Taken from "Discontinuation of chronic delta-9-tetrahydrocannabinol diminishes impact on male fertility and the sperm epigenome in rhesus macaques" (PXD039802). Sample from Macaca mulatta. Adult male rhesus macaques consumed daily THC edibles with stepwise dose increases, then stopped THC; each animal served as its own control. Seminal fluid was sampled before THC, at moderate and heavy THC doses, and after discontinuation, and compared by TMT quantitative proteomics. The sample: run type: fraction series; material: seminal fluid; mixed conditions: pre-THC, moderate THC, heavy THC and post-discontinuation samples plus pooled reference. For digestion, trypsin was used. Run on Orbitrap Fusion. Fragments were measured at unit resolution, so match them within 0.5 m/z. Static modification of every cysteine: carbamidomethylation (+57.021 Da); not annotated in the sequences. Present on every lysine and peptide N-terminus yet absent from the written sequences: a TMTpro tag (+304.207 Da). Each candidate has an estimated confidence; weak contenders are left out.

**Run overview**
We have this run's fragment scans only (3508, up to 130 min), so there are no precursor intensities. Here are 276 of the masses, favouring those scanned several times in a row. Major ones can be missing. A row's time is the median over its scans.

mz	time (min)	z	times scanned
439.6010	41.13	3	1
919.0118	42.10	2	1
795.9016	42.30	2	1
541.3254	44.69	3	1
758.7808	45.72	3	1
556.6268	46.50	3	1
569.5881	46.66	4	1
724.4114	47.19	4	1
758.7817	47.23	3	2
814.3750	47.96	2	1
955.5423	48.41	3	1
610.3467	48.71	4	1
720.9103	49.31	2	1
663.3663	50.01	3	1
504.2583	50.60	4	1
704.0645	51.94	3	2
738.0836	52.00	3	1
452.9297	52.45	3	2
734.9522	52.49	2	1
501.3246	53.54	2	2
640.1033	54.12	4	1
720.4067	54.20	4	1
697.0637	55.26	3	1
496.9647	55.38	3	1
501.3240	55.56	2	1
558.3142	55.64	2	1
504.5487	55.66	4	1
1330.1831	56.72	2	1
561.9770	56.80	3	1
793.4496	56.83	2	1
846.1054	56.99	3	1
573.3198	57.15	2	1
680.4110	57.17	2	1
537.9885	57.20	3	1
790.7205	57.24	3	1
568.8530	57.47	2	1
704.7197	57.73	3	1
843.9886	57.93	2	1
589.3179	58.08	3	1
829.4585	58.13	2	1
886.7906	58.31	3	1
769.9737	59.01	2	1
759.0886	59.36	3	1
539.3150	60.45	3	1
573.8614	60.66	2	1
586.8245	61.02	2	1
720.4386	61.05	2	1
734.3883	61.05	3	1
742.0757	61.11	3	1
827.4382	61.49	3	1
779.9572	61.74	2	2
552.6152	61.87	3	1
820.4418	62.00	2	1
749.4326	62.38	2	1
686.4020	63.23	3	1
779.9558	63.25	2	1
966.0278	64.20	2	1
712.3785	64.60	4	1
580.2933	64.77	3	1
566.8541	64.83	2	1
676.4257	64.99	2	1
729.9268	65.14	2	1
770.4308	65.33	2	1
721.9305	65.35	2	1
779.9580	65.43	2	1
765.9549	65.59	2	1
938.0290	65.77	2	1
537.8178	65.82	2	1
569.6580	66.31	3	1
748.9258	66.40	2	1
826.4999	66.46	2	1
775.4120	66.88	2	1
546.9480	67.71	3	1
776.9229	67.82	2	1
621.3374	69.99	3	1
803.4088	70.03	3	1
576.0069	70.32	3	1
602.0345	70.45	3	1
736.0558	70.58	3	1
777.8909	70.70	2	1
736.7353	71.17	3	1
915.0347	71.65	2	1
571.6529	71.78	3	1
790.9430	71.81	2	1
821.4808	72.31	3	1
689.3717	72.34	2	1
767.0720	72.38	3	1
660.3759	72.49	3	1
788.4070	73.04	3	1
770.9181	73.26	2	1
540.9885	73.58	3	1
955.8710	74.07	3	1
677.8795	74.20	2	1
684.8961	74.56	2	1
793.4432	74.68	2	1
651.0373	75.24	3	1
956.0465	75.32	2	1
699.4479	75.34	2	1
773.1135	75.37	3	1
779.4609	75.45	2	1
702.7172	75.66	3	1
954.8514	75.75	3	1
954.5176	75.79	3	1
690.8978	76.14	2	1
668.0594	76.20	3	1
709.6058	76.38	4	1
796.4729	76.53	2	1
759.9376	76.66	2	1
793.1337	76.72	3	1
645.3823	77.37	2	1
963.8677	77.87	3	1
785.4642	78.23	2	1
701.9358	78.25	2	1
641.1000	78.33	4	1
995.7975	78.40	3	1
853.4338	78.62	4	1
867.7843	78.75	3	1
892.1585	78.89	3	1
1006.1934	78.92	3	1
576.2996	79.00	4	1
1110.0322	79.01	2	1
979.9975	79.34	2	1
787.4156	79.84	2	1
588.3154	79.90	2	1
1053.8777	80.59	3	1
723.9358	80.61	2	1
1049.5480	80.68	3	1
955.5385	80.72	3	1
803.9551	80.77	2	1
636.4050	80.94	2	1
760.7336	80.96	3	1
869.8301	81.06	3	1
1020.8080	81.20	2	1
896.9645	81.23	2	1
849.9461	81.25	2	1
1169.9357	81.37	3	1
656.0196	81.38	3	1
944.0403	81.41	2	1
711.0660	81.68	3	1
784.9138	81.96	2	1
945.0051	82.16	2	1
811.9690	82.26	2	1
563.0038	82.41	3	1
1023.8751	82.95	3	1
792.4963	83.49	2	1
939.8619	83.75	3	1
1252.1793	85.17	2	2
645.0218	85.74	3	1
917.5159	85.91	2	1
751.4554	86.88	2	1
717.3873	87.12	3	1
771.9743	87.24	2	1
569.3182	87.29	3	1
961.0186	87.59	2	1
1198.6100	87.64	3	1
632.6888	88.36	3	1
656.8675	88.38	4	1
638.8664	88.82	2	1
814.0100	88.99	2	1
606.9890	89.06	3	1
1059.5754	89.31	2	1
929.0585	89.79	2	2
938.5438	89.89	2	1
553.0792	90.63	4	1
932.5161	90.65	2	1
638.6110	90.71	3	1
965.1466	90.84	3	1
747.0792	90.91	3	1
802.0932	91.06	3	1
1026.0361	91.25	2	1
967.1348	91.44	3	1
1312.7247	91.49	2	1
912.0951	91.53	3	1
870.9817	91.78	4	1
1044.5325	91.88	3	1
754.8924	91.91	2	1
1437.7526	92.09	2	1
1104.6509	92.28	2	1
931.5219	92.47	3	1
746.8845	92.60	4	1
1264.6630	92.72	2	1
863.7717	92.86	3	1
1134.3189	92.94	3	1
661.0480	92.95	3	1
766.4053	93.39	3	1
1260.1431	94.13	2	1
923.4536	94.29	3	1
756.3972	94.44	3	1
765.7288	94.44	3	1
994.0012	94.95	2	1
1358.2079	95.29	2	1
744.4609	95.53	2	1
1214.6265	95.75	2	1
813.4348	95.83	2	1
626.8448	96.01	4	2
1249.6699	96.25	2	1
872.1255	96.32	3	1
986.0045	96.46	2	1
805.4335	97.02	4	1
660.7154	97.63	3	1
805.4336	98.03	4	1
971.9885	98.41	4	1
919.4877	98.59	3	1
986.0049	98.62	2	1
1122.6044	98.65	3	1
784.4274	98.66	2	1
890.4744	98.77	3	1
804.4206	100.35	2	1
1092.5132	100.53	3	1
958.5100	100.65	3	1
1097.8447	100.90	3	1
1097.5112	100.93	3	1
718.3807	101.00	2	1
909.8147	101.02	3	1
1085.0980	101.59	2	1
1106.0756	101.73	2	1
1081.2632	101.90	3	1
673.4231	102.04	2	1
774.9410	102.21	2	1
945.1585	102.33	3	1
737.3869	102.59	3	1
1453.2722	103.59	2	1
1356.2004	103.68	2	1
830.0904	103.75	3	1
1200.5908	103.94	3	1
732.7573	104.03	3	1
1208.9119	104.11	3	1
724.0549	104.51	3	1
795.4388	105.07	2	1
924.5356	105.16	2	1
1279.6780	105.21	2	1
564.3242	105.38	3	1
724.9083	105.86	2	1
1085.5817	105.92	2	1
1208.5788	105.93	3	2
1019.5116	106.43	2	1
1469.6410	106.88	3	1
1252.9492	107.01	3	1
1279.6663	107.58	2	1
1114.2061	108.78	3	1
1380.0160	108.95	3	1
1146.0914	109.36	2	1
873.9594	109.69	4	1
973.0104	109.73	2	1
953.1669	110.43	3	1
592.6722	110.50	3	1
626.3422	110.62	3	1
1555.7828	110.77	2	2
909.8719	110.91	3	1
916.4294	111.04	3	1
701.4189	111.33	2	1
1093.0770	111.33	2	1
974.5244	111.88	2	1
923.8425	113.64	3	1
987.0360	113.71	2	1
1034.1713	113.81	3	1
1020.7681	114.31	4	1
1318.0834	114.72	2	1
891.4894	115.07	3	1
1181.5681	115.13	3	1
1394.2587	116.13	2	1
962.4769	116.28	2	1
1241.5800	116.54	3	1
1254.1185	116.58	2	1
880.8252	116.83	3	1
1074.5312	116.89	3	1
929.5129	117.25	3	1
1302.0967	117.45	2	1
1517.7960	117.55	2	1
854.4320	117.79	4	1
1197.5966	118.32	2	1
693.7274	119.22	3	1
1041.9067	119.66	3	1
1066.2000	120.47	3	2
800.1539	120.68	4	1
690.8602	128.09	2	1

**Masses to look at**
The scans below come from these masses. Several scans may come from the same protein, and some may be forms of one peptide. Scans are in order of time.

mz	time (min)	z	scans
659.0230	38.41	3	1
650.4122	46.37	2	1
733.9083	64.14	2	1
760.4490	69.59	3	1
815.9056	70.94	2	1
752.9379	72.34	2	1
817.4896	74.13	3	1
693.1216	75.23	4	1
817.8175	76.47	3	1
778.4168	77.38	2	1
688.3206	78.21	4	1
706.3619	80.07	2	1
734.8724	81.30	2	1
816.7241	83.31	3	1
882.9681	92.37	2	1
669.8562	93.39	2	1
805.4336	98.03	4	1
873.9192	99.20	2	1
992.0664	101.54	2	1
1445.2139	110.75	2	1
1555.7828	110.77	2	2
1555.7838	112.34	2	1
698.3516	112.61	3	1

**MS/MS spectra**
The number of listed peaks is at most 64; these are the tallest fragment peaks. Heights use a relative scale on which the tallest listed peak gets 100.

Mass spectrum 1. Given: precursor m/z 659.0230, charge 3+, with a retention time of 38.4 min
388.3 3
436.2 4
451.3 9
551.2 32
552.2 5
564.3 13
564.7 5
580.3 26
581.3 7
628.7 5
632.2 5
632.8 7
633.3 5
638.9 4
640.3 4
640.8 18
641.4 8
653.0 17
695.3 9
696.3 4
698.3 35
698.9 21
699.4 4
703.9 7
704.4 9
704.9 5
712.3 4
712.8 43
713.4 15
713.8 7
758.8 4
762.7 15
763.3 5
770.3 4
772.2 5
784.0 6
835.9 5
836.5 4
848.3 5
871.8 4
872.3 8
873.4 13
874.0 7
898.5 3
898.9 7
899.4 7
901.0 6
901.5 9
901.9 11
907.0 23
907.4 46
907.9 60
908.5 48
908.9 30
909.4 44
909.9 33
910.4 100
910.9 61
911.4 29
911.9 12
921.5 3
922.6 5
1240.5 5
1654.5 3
Assignments: y1 451.3, y2 580.3, y3 695.3, y4(2+) 564.3, y5(2+) 632.8, y6(2+) 712.8, y7(2+) 770.3, b1 436.2, b2 551.2, b4 848.3, b5(2+) 640.8, b6(2+) 698.3, b7(2+) 762.7, y6-18(2+) 703.9, prec-18(3+) 653.0, b2 isotope 552.2, y2 isotope 581.3, y3 isotope 696.3
Rank 1: MDCHKDEK, probability 0.99
Source protein: Glutathione peroxidase (GPX5, F6Q074)

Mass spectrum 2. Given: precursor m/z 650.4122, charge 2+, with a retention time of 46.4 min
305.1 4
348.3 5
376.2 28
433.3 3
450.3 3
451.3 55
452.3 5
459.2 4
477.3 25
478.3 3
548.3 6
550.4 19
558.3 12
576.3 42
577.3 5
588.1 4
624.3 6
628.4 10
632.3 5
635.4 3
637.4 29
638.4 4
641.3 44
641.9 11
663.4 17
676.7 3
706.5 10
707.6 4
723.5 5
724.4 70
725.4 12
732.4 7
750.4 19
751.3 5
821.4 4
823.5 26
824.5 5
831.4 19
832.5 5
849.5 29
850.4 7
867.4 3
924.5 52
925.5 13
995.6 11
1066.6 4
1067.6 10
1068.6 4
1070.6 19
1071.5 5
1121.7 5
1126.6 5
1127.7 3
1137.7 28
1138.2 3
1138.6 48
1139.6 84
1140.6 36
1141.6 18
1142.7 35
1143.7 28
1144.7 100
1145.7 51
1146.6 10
Assignments: y1 451.3, y2 550.4, y3 637.4, y4 724.4, y5 823.5, y6 924.5, b1 376.2, b2 477.3, b3 576.3, b4 663.4, b5 750.4, b6 849.5, y1-18 433.3, y4-18 706.5, b2-18 459.2, b3-18 558.3, b5-18 732.4, b6-18 831.4, a1 348.3, a3 548.3, a4 635.4, prec-18(2+) 641.3, y1 isotope 452.3, b2 isotope 478.3, b3 isotope 577.3, y3 isotope 638.4, y4-18 isotope 707.6, y4 isotope 725.4, b5 isotope 751.3, y5 isotope 824.5, b6-18 isotope 832.5, b6 isotope 850.4, y6 isotope 925.5
Rank 1: ATVSSVK, probability 0.99
Source protein: Glutathione peroxidase (GPX5, F6Q074)

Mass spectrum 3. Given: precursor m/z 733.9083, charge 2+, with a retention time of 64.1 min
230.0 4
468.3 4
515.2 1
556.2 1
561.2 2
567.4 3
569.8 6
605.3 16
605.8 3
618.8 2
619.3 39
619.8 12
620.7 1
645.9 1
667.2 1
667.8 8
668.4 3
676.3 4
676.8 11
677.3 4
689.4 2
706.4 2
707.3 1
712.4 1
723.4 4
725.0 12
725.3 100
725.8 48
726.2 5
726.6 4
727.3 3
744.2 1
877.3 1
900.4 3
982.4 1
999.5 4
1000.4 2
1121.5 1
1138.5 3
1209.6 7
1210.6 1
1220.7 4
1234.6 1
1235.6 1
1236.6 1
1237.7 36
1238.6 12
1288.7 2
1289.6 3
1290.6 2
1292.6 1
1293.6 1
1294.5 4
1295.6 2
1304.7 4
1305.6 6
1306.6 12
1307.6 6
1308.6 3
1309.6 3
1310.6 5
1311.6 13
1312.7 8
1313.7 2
Assignments: y2 230.0, y9 900.4, y10 999.5, b1 468.3, b2 567.4, b3 723.4, b8 1138.5, b9 1237.7, b9(2+) 619.3, b9-17 1220.7, a9 1209.6, a10 1306.6, prec-18(2+) 725.3, prec-17(2+) 725.8, y10 isotope 1000.4, b9 isotope 1238.6
Rank 1: YVRPGGGFVPN, probability 0.99
Source protein: Glutathione peroxidase (GPX5, F6Q074)

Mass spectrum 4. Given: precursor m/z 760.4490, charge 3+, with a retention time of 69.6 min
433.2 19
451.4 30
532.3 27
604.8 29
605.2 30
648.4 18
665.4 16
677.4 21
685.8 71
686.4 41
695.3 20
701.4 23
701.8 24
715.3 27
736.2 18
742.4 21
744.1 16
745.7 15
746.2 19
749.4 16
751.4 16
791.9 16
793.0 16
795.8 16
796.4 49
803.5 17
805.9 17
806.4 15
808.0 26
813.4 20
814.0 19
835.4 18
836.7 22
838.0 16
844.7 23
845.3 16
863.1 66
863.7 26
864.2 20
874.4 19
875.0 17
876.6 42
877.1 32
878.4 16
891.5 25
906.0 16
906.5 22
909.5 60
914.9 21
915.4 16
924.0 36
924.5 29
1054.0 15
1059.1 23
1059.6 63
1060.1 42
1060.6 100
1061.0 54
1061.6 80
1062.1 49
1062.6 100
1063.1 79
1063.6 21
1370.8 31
Assignments: y1 451.4, y3 665.4, y9 1370.8, y9(2+) 685.8, y10(2+) 742.4, y12(2+) 874.4, y13(2+) 924.0, b1 433.2, b2 532.3, b3 695.3, b4 796.4, b5 909.5, b11(2+) 808.0, y3-17 648.4, y6-17 1062.6, b5-18 891.5, b13-18(2+) 906.0
Rank 1: QVYTLPPPREELTK, probability 0.99
Source protein: Ig-like domain-containing protein (F7HL06)

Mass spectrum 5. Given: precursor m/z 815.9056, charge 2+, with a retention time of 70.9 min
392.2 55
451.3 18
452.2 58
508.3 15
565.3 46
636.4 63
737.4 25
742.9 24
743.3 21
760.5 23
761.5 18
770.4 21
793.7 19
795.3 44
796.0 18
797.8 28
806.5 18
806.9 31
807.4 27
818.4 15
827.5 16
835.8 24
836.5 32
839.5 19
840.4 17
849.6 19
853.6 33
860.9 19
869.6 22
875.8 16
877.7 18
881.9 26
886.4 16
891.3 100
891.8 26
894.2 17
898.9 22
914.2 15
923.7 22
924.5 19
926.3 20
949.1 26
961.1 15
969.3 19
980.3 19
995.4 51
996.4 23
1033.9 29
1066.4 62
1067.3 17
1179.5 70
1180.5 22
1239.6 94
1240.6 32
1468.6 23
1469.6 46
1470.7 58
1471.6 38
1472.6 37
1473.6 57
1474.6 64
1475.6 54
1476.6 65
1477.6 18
Assignments: y3 392.2, y6 795.3, y7 894.2, y8 995.4, y9 1066.4, y10 1179.5, b1 452.2, b2 565.3, b3 636.4, b4 737.4, b5 836.5, b8 1239.6, b5-18 818.4, prec-18(2+) 806.9, y8 isotope 996.4, y9 isotope 1067.3, y10 isotope 1180.5, b8 isotope 1240.6
Rank 1: FLATVCQDCGR, probability 0.99
Source protein: Serine protease hepsin (HPN, F6XEJ3)

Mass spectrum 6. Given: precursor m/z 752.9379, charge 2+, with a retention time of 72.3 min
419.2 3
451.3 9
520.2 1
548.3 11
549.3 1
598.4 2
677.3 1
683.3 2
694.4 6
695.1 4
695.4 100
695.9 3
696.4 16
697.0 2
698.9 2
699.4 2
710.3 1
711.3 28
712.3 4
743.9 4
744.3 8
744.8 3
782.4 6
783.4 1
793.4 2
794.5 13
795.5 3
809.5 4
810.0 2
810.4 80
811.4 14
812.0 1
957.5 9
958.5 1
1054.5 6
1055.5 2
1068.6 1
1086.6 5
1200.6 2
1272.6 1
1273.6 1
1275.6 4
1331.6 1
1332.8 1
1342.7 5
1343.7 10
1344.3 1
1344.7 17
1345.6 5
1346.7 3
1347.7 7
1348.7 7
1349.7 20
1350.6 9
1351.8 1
Assignments: y1 451.3, y2 598.4, y3 695.4, y4 794.5, y5 957.5, y6 1086.6, b1 419.2, b2 548.3, b3 711.3, b4 810.4, b6 1054.5, b3-17 694.4, a3 683.3, a4 782.4, prec-18(2+) 743.9, b2 isotope 549.3, b3 isotope 712.3, y4 isotope 795.5, b4 isotope 811.4, y5 isotope 958.5, b6 isotope 1055.5
Rank 1: NEYVPFK, probability 0.99
Source protein: Glutathione peroxidase (GPX5, F6Q074)

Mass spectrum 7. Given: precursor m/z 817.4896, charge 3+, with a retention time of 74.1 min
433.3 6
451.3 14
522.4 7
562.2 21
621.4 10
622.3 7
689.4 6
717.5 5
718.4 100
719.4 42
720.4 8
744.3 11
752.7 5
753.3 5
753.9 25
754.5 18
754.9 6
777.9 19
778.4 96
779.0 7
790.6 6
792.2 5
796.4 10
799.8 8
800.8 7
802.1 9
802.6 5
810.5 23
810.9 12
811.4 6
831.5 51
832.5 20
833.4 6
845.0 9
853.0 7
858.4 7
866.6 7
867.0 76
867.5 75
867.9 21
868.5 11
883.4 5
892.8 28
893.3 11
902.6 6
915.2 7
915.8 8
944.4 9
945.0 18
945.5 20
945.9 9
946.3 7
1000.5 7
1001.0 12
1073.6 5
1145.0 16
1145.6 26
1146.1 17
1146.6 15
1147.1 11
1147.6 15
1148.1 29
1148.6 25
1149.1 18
Assignments: y1 451.3, y3 621.4, y4 718.4, y7 1073.6, y12(2+) 945.0, b2 562.2, b6 945.5, b7(2+) 689.4, b10(2+) 867.0, b11(2+) 915.8, b8(2+) or y8(2+) 753.9, b9(2+) or y9(2+) 810.5, y5 or b5 831.5, y6 or b12(2+) 944.4, y4 isotope 719.4
Rank 1: QEPGDNKEILPGLK, probability 0.99
Source protein: Glutathione peroxidase (GPX5, F6Q074)

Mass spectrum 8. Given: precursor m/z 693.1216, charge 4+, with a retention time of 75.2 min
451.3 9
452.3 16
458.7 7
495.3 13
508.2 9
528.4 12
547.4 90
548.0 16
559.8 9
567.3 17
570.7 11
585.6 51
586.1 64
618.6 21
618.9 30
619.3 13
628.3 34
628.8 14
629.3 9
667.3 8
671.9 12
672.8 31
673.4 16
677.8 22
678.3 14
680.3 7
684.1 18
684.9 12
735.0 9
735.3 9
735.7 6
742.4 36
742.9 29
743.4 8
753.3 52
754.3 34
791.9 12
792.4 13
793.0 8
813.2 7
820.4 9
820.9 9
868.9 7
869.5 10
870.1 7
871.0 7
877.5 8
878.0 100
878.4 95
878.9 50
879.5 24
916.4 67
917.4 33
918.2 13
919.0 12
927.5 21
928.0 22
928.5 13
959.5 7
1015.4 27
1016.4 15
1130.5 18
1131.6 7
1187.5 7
Assignments: y7(2+) 559.8, y8(2+) 628.3, y9(2+) 677.8, y10(2+) 742.4, y11(2+) 792.4, y12(2+) 820.4, y12(3+) 547.4, y13(2+) 878.0, y13(3+) 585.6, y14(2+) 928.0, y14(3+) 618.9, b1 452.3, b2 567.3, b3 753.3, b4 916.4, b5 1015.4, b6 1130.5, b7 1187.5, y13-18(2+) 868.9, b3-18 or y16(3+) 735.3, b4 isotope 917.4, b5 isotope 1016.4, b6 isotope 1131.6
Rank 1: FN[+0.9840]WYVDGVEVHNAQTKPR, probability 0.98
Source protein: Ig-like domain-containing protein (F7HL06)

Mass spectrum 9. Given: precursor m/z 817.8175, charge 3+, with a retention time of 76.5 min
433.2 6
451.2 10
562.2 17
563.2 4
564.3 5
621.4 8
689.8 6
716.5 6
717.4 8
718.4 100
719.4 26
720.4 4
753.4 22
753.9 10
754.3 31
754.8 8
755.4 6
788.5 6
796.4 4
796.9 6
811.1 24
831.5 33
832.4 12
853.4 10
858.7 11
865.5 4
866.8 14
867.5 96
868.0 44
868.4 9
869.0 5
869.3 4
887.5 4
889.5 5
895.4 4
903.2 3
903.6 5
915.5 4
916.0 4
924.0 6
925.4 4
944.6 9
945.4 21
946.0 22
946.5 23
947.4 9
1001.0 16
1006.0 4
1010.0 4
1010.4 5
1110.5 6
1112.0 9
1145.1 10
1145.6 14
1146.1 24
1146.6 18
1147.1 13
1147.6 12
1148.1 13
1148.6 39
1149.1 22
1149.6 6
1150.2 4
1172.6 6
Relative to scan 7, this peptide measures about 0.98 Da heavier. The peaks in common include that scan's b2, b7(2+), b10(2+), b11(2+), y1, y3 and y4.
Assignments: y1 451.2, y2 564.3, y3 621.4, y4 718.4, y5 831.5, y8(2+) 753.4, y12(2+) 946.0, y13(2+) 1010.0, b2 562.2, b4 716.5, b6 946.5, b7(2+) 689.8, b8(2+) 754.3, b10(2+) 867.5, b11(2+) 916.0, b9(2+) or y9(2+) 811.1, y6 or b12(2+) 944.6, b13(2+) or y13-18(2+) 1001.0, b2 isotope 563.2, y4 isotope 719.4, y5 isotope 832.4, b6 isotope 947.4
Rank 1: QEPGDN[+0.9840]KEILPGLK, probability 0.90
Source protein: Glutathione peroxidase (GPX5, F6Q074)

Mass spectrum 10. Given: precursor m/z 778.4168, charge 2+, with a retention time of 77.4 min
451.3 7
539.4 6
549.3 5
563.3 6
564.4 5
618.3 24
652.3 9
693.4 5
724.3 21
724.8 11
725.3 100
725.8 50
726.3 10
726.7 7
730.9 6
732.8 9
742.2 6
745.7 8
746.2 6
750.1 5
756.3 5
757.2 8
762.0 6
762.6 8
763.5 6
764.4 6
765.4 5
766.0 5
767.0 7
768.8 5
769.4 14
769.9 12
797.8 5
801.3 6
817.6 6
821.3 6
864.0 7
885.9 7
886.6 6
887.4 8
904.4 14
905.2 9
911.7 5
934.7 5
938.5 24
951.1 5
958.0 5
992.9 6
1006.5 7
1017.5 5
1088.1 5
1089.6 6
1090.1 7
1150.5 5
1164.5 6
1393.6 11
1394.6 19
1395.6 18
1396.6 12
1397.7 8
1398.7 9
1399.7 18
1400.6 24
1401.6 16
Assignments: y5 618.3, y8 904.4, y9 1017.5, y10 1164.5, b2 539.4, b3 652.3, b6 938.5, b8 1150.5, y8-17 887.4, prec-18(2+) 769.4
Rank 1: SFIGNDVLCAR, probability 0.90
Source protein: Probable threonine protease PRSS50 (PRSS50, A0A5F7ZGK0)

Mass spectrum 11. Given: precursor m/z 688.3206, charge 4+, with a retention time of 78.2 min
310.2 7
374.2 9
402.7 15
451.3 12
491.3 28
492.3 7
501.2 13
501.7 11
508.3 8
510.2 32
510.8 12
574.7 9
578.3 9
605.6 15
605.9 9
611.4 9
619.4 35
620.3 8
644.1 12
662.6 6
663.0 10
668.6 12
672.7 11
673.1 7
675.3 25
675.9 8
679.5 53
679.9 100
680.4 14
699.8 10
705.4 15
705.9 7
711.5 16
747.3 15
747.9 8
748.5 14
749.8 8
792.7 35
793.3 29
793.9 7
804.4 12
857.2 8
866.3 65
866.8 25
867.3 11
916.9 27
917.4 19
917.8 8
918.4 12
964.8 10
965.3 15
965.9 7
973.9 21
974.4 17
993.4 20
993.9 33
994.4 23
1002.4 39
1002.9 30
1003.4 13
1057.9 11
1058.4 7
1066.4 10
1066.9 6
Assignments: y12(2+) 749.8, y13(2+) 792.7, y15(2+) 916.9, y16(2+) 973.9, y17(2+) 1002.4, y18(2+) 1066.4, y18(3+) 711.5, b1 491.3, b2 619.4, b2(2+) 310.2, b3 747.3, b4 804.4, y14(2+) or b12(2+) 866.3, b1 isotope 492.3, b2 isotope 620.3
Rank 1: WQQGNTFSCSVMHEALHNHY, probability 0.99
Source protein: Ig-like domain-containing protein (F7HL06)

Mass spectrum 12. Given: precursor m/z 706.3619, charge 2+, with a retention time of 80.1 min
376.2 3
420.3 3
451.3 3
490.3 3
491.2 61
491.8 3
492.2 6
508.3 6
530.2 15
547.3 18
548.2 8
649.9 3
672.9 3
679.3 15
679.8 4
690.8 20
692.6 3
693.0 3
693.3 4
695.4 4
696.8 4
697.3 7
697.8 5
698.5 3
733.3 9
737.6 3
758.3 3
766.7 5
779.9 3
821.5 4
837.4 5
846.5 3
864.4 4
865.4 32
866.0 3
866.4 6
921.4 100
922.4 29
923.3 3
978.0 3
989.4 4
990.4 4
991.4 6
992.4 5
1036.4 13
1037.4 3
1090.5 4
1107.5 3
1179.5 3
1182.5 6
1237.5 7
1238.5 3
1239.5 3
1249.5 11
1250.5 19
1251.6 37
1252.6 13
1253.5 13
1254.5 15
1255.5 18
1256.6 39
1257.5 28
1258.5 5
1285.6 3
Assignments: y4 547.3, y5 733.3, y6 864.4, y7 921.4, y8 1036.4, b1 376.2, b2 491.2, b3 548.2, b4 679.3, b5 865.4, b7 1090.5, b8 1237.5, a5 837.4, b3-18 or y4-17 530.2, prec-18(2+) 697.3, y7 isotope 922.4, y8 isotope 1037.4, b8 isotope 1238.5
Rank 1: ADGMWPQFR, probability 0.99
Source protein: Probable threonine protease PRSS50 (PRSS50, A0A5F7ZGK0)

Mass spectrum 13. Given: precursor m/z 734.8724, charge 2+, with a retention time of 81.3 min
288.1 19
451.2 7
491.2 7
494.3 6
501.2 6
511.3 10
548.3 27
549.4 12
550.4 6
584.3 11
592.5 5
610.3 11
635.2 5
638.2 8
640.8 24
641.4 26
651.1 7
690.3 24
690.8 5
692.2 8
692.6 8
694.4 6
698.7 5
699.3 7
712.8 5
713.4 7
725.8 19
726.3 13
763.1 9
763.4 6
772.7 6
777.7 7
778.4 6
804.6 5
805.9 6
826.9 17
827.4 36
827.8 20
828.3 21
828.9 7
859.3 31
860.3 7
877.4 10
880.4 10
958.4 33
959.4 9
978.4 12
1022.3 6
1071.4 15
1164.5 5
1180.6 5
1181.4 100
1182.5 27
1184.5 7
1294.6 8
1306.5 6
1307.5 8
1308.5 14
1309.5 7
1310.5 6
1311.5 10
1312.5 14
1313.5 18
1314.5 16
Assignments: y2 288.1, y6 877.4, y7 978.4, b1 491.2, b2 592.5, b4 880.4, b6 1181.4, b7 1294.6, y5-18 699.3, y6-18 859.3, b6-17 1164.5, prec-18(2+) 725.8, b6 isotope 1182.5
Rank 1: WTCQWDLR, probability 0.95
Source protein: Plexin-B2 (PLXNB2, F7E8S5)

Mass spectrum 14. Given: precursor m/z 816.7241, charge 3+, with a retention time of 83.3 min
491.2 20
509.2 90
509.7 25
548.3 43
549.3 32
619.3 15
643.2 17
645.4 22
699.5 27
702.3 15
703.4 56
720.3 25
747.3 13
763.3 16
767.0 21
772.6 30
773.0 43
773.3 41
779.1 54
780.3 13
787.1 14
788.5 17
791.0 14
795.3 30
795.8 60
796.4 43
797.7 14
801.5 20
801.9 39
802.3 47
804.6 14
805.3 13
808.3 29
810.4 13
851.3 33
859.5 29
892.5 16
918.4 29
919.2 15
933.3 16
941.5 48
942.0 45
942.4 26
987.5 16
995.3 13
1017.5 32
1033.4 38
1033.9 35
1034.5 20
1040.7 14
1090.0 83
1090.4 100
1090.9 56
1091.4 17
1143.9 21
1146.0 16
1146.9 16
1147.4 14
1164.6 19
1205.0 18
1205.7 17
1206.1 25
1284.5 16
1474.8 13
Assignments: y6 720.3, y7 851.3, y11 1284.5, y11(2+) 643.2, b1 491.2, b2 619.3, b3 747.3, b4 804.6, b5 918.4, b6 1017.5, b7 1164.6, b15(2+) 1033.4, b16(2+) 1090.4, b17(3+) 773.0, y6-18 702.3, b13(2+) or y8-17 933.3
Rank 1: WQQGNVFSCSVMHEALHN, probability 0.99
Source protein: a variant or close relative of Ig-like domain-containing protein (F7HL06)

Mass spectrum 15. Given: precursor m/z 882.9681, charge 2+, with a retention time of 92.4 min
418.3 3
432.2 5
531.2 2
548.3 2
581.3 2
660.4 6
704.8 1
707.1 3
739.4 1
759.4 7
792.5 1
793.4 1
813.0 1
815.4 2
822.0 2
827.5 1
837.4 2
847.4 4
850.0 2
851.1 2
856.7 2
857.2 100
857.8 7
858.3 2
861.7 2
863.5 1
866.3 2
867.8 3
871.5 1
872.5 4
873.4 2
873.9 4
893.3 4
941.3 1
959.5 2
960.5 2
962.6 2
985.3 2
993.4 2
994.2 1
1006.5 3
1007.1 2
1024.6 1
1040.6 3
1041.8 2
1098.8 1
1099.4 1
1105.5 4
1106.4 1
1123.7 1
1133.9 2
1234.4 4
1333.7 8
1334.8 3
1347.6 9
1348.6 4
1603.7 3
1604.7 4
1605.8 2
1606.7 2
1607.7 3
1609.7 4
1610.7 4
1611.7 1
Assignments: y3 432.2, y5 707.1, y7 893.3, y8 1006.5, y9 1105.5, y10 1234.4, y11 1347.6, b1 418.3, b3 660.4, b4 759.4, b5 872.5, b6 959.5, b9 1333.7, b7-18 1040.6, prec-18(2+) 873.9, b5 isotope 873.4, y9 isotope 1106.4, b9 isotope 1334.8, y11 isotope 1348.6
Rank 1: LLEVISVCDCPR, probability 0.99
Source protein: Serine protease hepsin (HPN, F6XEJ3)

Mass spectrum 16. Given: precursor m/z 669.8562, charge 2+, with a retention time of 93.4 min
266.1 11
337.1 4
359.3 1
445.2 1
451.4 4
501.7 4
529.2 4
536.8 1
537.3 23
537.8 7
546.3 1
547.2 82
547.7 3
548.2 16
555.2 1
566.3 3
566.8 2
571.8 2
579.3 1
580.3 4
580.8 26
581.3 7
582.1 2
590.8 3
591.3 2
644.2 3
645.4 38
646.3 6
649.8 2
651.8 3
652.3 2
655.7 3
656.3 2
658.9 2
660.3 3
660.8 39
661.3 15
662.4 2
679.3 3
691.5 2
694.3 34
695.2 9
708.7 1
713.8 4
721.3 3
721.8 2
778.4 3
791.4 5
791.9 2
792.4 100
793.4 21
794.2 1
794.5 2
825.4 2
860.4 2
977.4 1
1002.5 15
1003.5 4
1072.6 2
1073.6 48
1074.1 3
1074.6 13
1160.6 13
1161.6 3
Assignments: y2 266.1, y3 337.1, y5 547.2, y6 694.3, b3 546.3, b4 645.4, b5 792.4, b7 1002.5, b8 1073.6, b9 1160.6, y5-18 529.2, prec-18(2+) 660.8, b4 isotope 646.3, y6 isotope 695.2, b7 isotope 1003.5, b9 isotope 1161.6
Rank 1: GPSVFPLASC, probability 0.99
Source protein: Ig-like domain-containing protein (F7HL06)

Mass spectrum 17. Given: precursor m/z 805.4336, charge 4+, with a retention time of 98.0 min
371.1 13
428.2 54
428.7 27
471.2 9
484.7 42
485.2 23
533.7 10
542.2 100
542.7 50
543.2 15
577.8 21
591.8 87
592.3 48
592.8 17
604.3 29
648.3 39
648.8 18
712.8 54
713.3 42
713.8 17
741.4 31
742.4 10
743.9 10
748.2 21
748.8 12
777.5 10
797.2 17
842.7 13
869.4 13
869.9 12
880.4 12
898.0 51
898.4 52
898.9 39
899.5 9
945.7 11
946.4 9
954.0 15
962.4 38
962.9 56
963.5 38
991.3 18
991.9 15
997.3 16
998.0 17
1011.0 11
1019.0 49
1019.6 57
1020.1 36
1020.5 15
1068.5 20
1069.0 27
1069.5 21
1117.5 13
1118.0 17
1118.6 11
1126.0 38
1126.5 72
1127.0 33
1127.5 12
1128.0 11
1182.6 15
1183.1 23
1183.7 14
Assignments: no ion series assigned
Rank 1: none found

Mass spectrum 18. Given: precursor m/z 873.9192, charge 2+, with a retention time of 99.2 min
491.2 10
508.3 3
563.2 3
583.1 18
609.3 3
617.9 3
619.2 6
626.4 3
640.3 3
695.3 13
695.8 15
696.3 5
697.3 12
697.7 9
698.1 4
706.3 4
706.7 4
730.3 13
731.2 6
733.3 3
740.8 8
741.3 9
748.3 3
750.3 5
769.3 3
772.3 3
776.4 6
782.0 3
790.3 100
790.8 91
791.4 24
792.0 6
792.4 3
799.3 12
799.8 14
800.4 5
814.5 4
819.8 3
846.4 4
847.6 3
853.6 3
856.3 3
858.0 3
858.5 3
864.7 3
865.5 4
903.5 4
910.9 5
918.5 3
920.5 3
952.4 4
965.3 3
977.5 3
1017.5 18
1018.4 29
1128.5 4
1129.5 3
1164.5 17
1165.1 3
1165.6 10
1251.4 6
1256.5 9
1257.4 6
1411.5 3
Compared with scan 14, the neutral mass is about 701.33 Da lighter. The peaks in common include scan 14's b1, b2, b5, b6 and b7. Shifted by that mass: that scan's y11 to 583.1 (y5 here).
Assignments: y5 583.1, y10 1128.5, y11 1256.5, b1 491.2, b2 619.2, b5 918.5, b6 1017.5, b7 1164.5, a4 776.4, b3-17 or y6 730.3, y10 isotope 1129.5, y11 isotope 1257.4
Rank 1: WQQGNVFSCSVM, probability 0.85 or something else, probability 0.15
Source protein: a variant or close relative of Ig-like domain-containing protein (F7HL06)

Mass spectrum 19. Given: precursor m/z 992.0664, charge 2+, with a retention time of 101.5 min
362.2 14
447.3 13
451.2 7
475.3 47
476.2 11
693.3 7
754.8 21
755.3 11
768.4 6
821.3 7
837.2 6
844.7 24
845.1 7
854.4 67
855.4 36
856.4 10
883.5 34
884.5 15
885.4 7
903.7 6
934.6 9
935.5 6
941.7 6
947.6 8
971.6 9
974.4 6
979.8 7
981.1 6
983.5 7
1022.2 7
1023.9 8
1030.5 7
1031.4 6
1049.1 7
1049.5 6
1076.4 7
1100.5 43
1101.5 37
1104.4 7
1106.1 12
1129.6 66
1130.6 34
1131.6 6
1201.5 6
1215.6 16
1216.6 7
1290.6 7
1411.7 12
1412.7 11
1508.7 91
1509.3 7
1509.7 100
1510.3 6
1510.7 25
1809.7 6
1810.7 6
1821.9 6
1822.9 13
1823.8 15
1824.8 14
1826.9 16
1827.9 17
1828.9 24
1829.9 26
Assignments: y8 854.4, y10 1100.5, y11 1215.6, y13 1411.7, y14 1508.7, y14(2+) 754.8, b1 362.2, b2 475.3, b5 768.4, b6 883.5, b7 1030.5, b8 1129.6, a2 447.3, b2 isotope 476.2, y8 isotope 855.4, b6 isotope 884.5, y10 isotope 1101.5, b8 isotope 1130.6, y11 isotope 1216.6, y13 isotope 1412.7
Rank 1: GLPPVDFVPPIGVESR, probability 0.90
Source protein: alpha-1,2-Mannosidase (MAN1A1, F6YY29)

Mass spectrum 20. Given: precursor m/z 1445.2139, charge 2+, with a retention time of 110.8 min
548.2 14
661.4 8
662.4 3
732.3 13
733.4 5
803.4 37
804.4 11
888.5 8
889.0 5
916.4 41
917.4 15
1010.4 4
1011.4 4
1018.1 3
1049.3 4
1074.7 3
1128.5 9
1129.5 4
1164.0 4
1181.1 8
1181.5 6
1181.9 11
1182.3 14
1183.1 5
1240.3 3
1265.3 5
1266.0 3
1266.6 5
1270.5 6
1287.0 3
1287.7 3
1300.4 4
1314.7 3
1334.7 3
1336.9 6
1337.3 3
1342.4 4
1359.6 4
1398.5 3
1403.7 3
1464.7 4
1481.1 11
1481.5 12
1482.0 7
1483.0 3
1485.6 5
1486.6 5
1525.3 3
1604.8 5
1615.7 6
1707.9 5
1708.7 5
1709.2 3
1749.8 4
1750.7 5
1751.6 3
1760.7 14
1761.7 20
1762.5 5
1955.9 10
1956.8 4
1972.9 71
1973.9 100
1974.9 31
Assignments: no ion series assigned
Rank 1: none found

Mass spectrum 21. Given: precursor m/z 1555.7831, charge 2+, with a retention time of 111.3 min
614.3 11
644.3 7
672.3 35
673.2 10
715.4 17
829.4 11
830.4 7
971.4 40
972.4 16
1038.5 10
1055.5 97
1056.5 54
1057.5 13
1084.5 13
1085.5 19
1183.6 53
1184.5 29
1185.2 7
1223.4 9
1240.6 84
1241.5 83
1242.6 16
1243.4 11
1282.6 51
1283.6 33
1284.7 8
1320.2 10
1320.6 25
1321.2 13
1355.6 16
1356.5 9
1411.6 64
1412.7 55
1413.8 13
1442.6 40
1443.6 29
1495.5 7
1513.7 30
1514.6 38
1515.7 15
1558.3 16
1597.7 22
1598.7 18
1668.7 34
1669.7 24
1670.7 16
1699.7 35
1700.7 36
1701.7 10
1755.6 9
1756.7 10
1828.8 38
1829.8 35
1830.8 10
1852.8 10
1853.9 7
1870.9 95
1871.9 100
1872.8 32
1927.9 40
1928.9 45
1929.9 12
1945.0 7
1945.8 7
Assignments: y2 614.3, y3 715.4, y4 830.4, y7 1184.5, y9 1355.6, y10 1442.6, y11 1513.7, y12 1699.7, y13 1828.8, y14 1927.9, b3 672.3, b6 971.4, b7 1084.5, b8 1183.6, b9 1282.6, b10 1411.6, b11 1597.7, b12 1668.7, y6-18 1038.5, b14-17 1852.8, a3 644.3, b3 isotope 673.2, b6 isotope 972.4, b9 isotope 1283.6, y9 isotope 1356.5, b10 isotope 1412.7, y10 isotope 1443.6, b11 isotope 1598.7, b12 isotope 1669.7, y12 isotope 1700.7, y13 isotope 1829.8, b14-17 isotope 1853.9, y14 isotope 1928.9
Rank 1: GFYPSDIVVEWASNGQPEN[+0.9840]TYK, probability 0.45 or GFYPSDIVVEWASN[+0.9840]GQPENTYK, probability 0.25 or GFYPSDIVVEWASNGQ[+0.9840]PENTYK, probability 0.15 or something else, probability 0.15
The fragments leave the site open.
Source protein: Ig-like domain-containing protein (F7HL06)

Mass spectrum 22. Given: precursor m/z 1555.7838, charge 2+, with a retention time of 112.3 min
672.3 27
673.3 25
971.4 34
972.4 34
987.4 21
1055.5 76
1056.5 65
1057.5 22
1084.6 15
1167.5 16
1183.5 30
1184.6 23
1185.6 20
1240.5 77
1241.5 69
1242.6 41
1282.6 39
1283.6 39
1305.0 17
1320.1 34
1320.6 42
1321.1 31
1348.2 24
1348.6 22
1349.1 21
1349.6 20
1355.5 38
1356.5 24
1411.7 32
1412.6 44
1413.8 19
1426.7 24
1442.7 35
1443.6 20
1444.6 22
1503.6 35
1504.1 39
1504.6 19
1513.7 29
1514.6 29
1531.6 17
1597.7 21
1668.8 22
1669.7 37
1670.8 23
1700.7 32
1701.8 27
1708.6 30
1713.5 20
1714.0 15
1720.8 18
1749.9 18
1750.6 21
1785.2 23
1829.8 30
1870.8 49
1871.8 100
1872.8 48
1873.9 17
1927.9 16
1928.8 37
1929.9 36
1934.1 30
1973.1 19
Assignments: y6 1055.5, y8 1240.5, y9 1355.5, y10 1442.7, y11 1513.7, b3 672.3, b6 971.4, b7 1084.6, b9 1282.6, b10 1411.7, b11 1597.7, b12 1668.8, b14 1870.8, y7 or b8 1183.5, y14 or b15 1927.9, y8 isotope 1241.5, b9 isotope 1283.6, y9 isotope 1356.5, y10 isotope 1443.6, y11 isotope 1514.6
Rank 1: GFYPSDIVVEWASN[+0.9840]GQPENTYK, probability 0.40 or GFYPSDIVVEWASNGQPEN[+0.9840]TYK, probability 0.30 or GFYPSDIVVEWASNGQ[+0.9840]PENTYK, probability 0.10 or something else, probability 0.20
The fragments leave the site open.
Source protein: Ig-like domain-containing protein (F7HL06), if the peptide is right

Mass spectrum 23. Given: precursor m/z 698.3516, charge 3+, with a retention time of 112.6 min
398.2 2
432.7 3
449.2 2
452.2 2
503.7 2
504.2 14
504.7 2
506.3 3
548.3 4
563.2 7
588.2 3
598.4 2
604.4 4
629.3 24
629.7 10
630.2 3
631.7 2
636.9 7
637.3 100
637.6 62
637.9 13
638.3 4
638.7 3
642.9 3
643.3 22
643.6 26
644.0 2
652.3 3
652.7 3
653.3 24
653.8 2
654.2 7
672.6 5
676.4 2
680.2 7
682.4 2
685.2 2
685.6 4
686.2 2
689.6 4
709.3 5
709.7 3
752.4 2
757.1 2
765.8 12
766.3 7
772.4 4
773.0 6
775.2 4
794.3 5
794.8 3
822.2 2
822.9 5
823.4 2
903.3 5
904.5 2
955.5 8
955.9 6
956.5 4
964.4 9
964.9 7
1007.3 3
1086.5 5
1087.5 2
Assignments: y4 449.2, y5 506.3, y6 563.2, y7 676.4, b3 653.3, b6 1007.3, b6(2+) 504.2, b11(2+) 765.8, b16(2+) 964.4
Rank 1: STCPPCPAELLGGPSVF, probability 0.90
Source protein: Ig-like domain-containing protein (F7HL06)

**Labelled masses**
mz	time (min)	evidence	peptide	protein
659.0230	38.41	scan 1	MDCHKDEK	GPX5
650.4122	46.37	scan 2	ATVSSVK	GPX5
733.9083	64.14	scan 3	YVRPGGGFVPN	GPX5
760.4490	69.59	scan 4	QVYTLPPPREELTK	Ig-like domain-containing protein (F7HL06)
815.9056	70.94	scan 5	FLATVCQDCGR	HPN
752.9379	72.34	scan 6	NEYVPFK	GPX5
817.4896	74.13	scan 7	QEPGDNKEILPGLK	GPX5
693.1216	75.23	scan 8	FN[+0.9840]WYVDGVEVHNAQTKPR	Ig-like domain-containing protein (F7HL06)
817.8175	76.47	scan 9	QEPGDN[+0.9840]KEILPGLK	GPX5
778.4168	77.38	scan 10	SFIGNDVLCAR	PRSS50
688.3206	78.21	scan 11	WQQGNTFSCSVMHEALHNHY	Ig-like domain-containing protein (F7HL06)
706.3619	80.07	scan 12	ADGMWPQFR	PRSS50
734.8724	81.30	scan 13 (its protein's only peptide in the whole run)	WTCQWDLR	PLXNB2 (rests on one peptide)
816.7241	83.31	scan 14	WQQGNVFSCSVMHEALHN	a variant or close relative of Ig-like domain-containing protein (F7HL06)
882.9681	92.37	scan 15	LLEVISVCDCPR	HPN
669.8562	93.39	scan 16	GPSVFPLASC	Ig-like domain-containing protein (F7HL06)
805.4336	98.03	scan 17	unknown	-
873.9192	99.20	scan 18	WQQGNVFSCSVM	a variant or close relative of Ig-like domain-containing protein (F7HL06)
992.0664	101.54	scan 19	GLPPVDFVPPIGVESR	MAN1A1
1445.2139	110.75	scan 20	unknown	-
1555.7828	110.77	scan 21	GFYPSDIVVEWASNGQPEN[+0.9840]TYK (site uncertain)	Ig-like domain-containing protein (F7HL06)
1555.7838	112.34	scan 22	GFYPSDIVVEWASN[+0.9840]GQPENTYK (only a guess)	Ig-like domain-containing protein (F7HL06), if the peptide is right
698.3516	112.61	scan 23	STCPPCPAELLGGPSVF	Ig-like domain-containing protein (F7HL06)

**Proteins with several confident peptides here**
- Scans 1, 2, 3, 6, 7 and 9: 5 peptides of Glutathione peroxidase (GPX5, F6Q074). These scans cover residues 30-37, 51-57, 107-131 and 202-208 of its 221 residues.
- Scans 4, 8, 11, 14, 16, 18, 21 and 23: 8 peptides of Ig-like domain-containing protein (F7HL06) or of its close relatives. Scan 22 may belong here too.
- Scans 5 and 15: 2 peptides of Serine protease hepsin (HPN, F6XEJ3). These scans cover residues 185-196 and 199-209 of its 471 residues.
- Scans 10 and 12: 2 peptides of Probable threonine protease PRSS50 (PRSS50, A0A5F7ZGK0). These scans cover residues 209-219 and 497-505 of its 632 residues.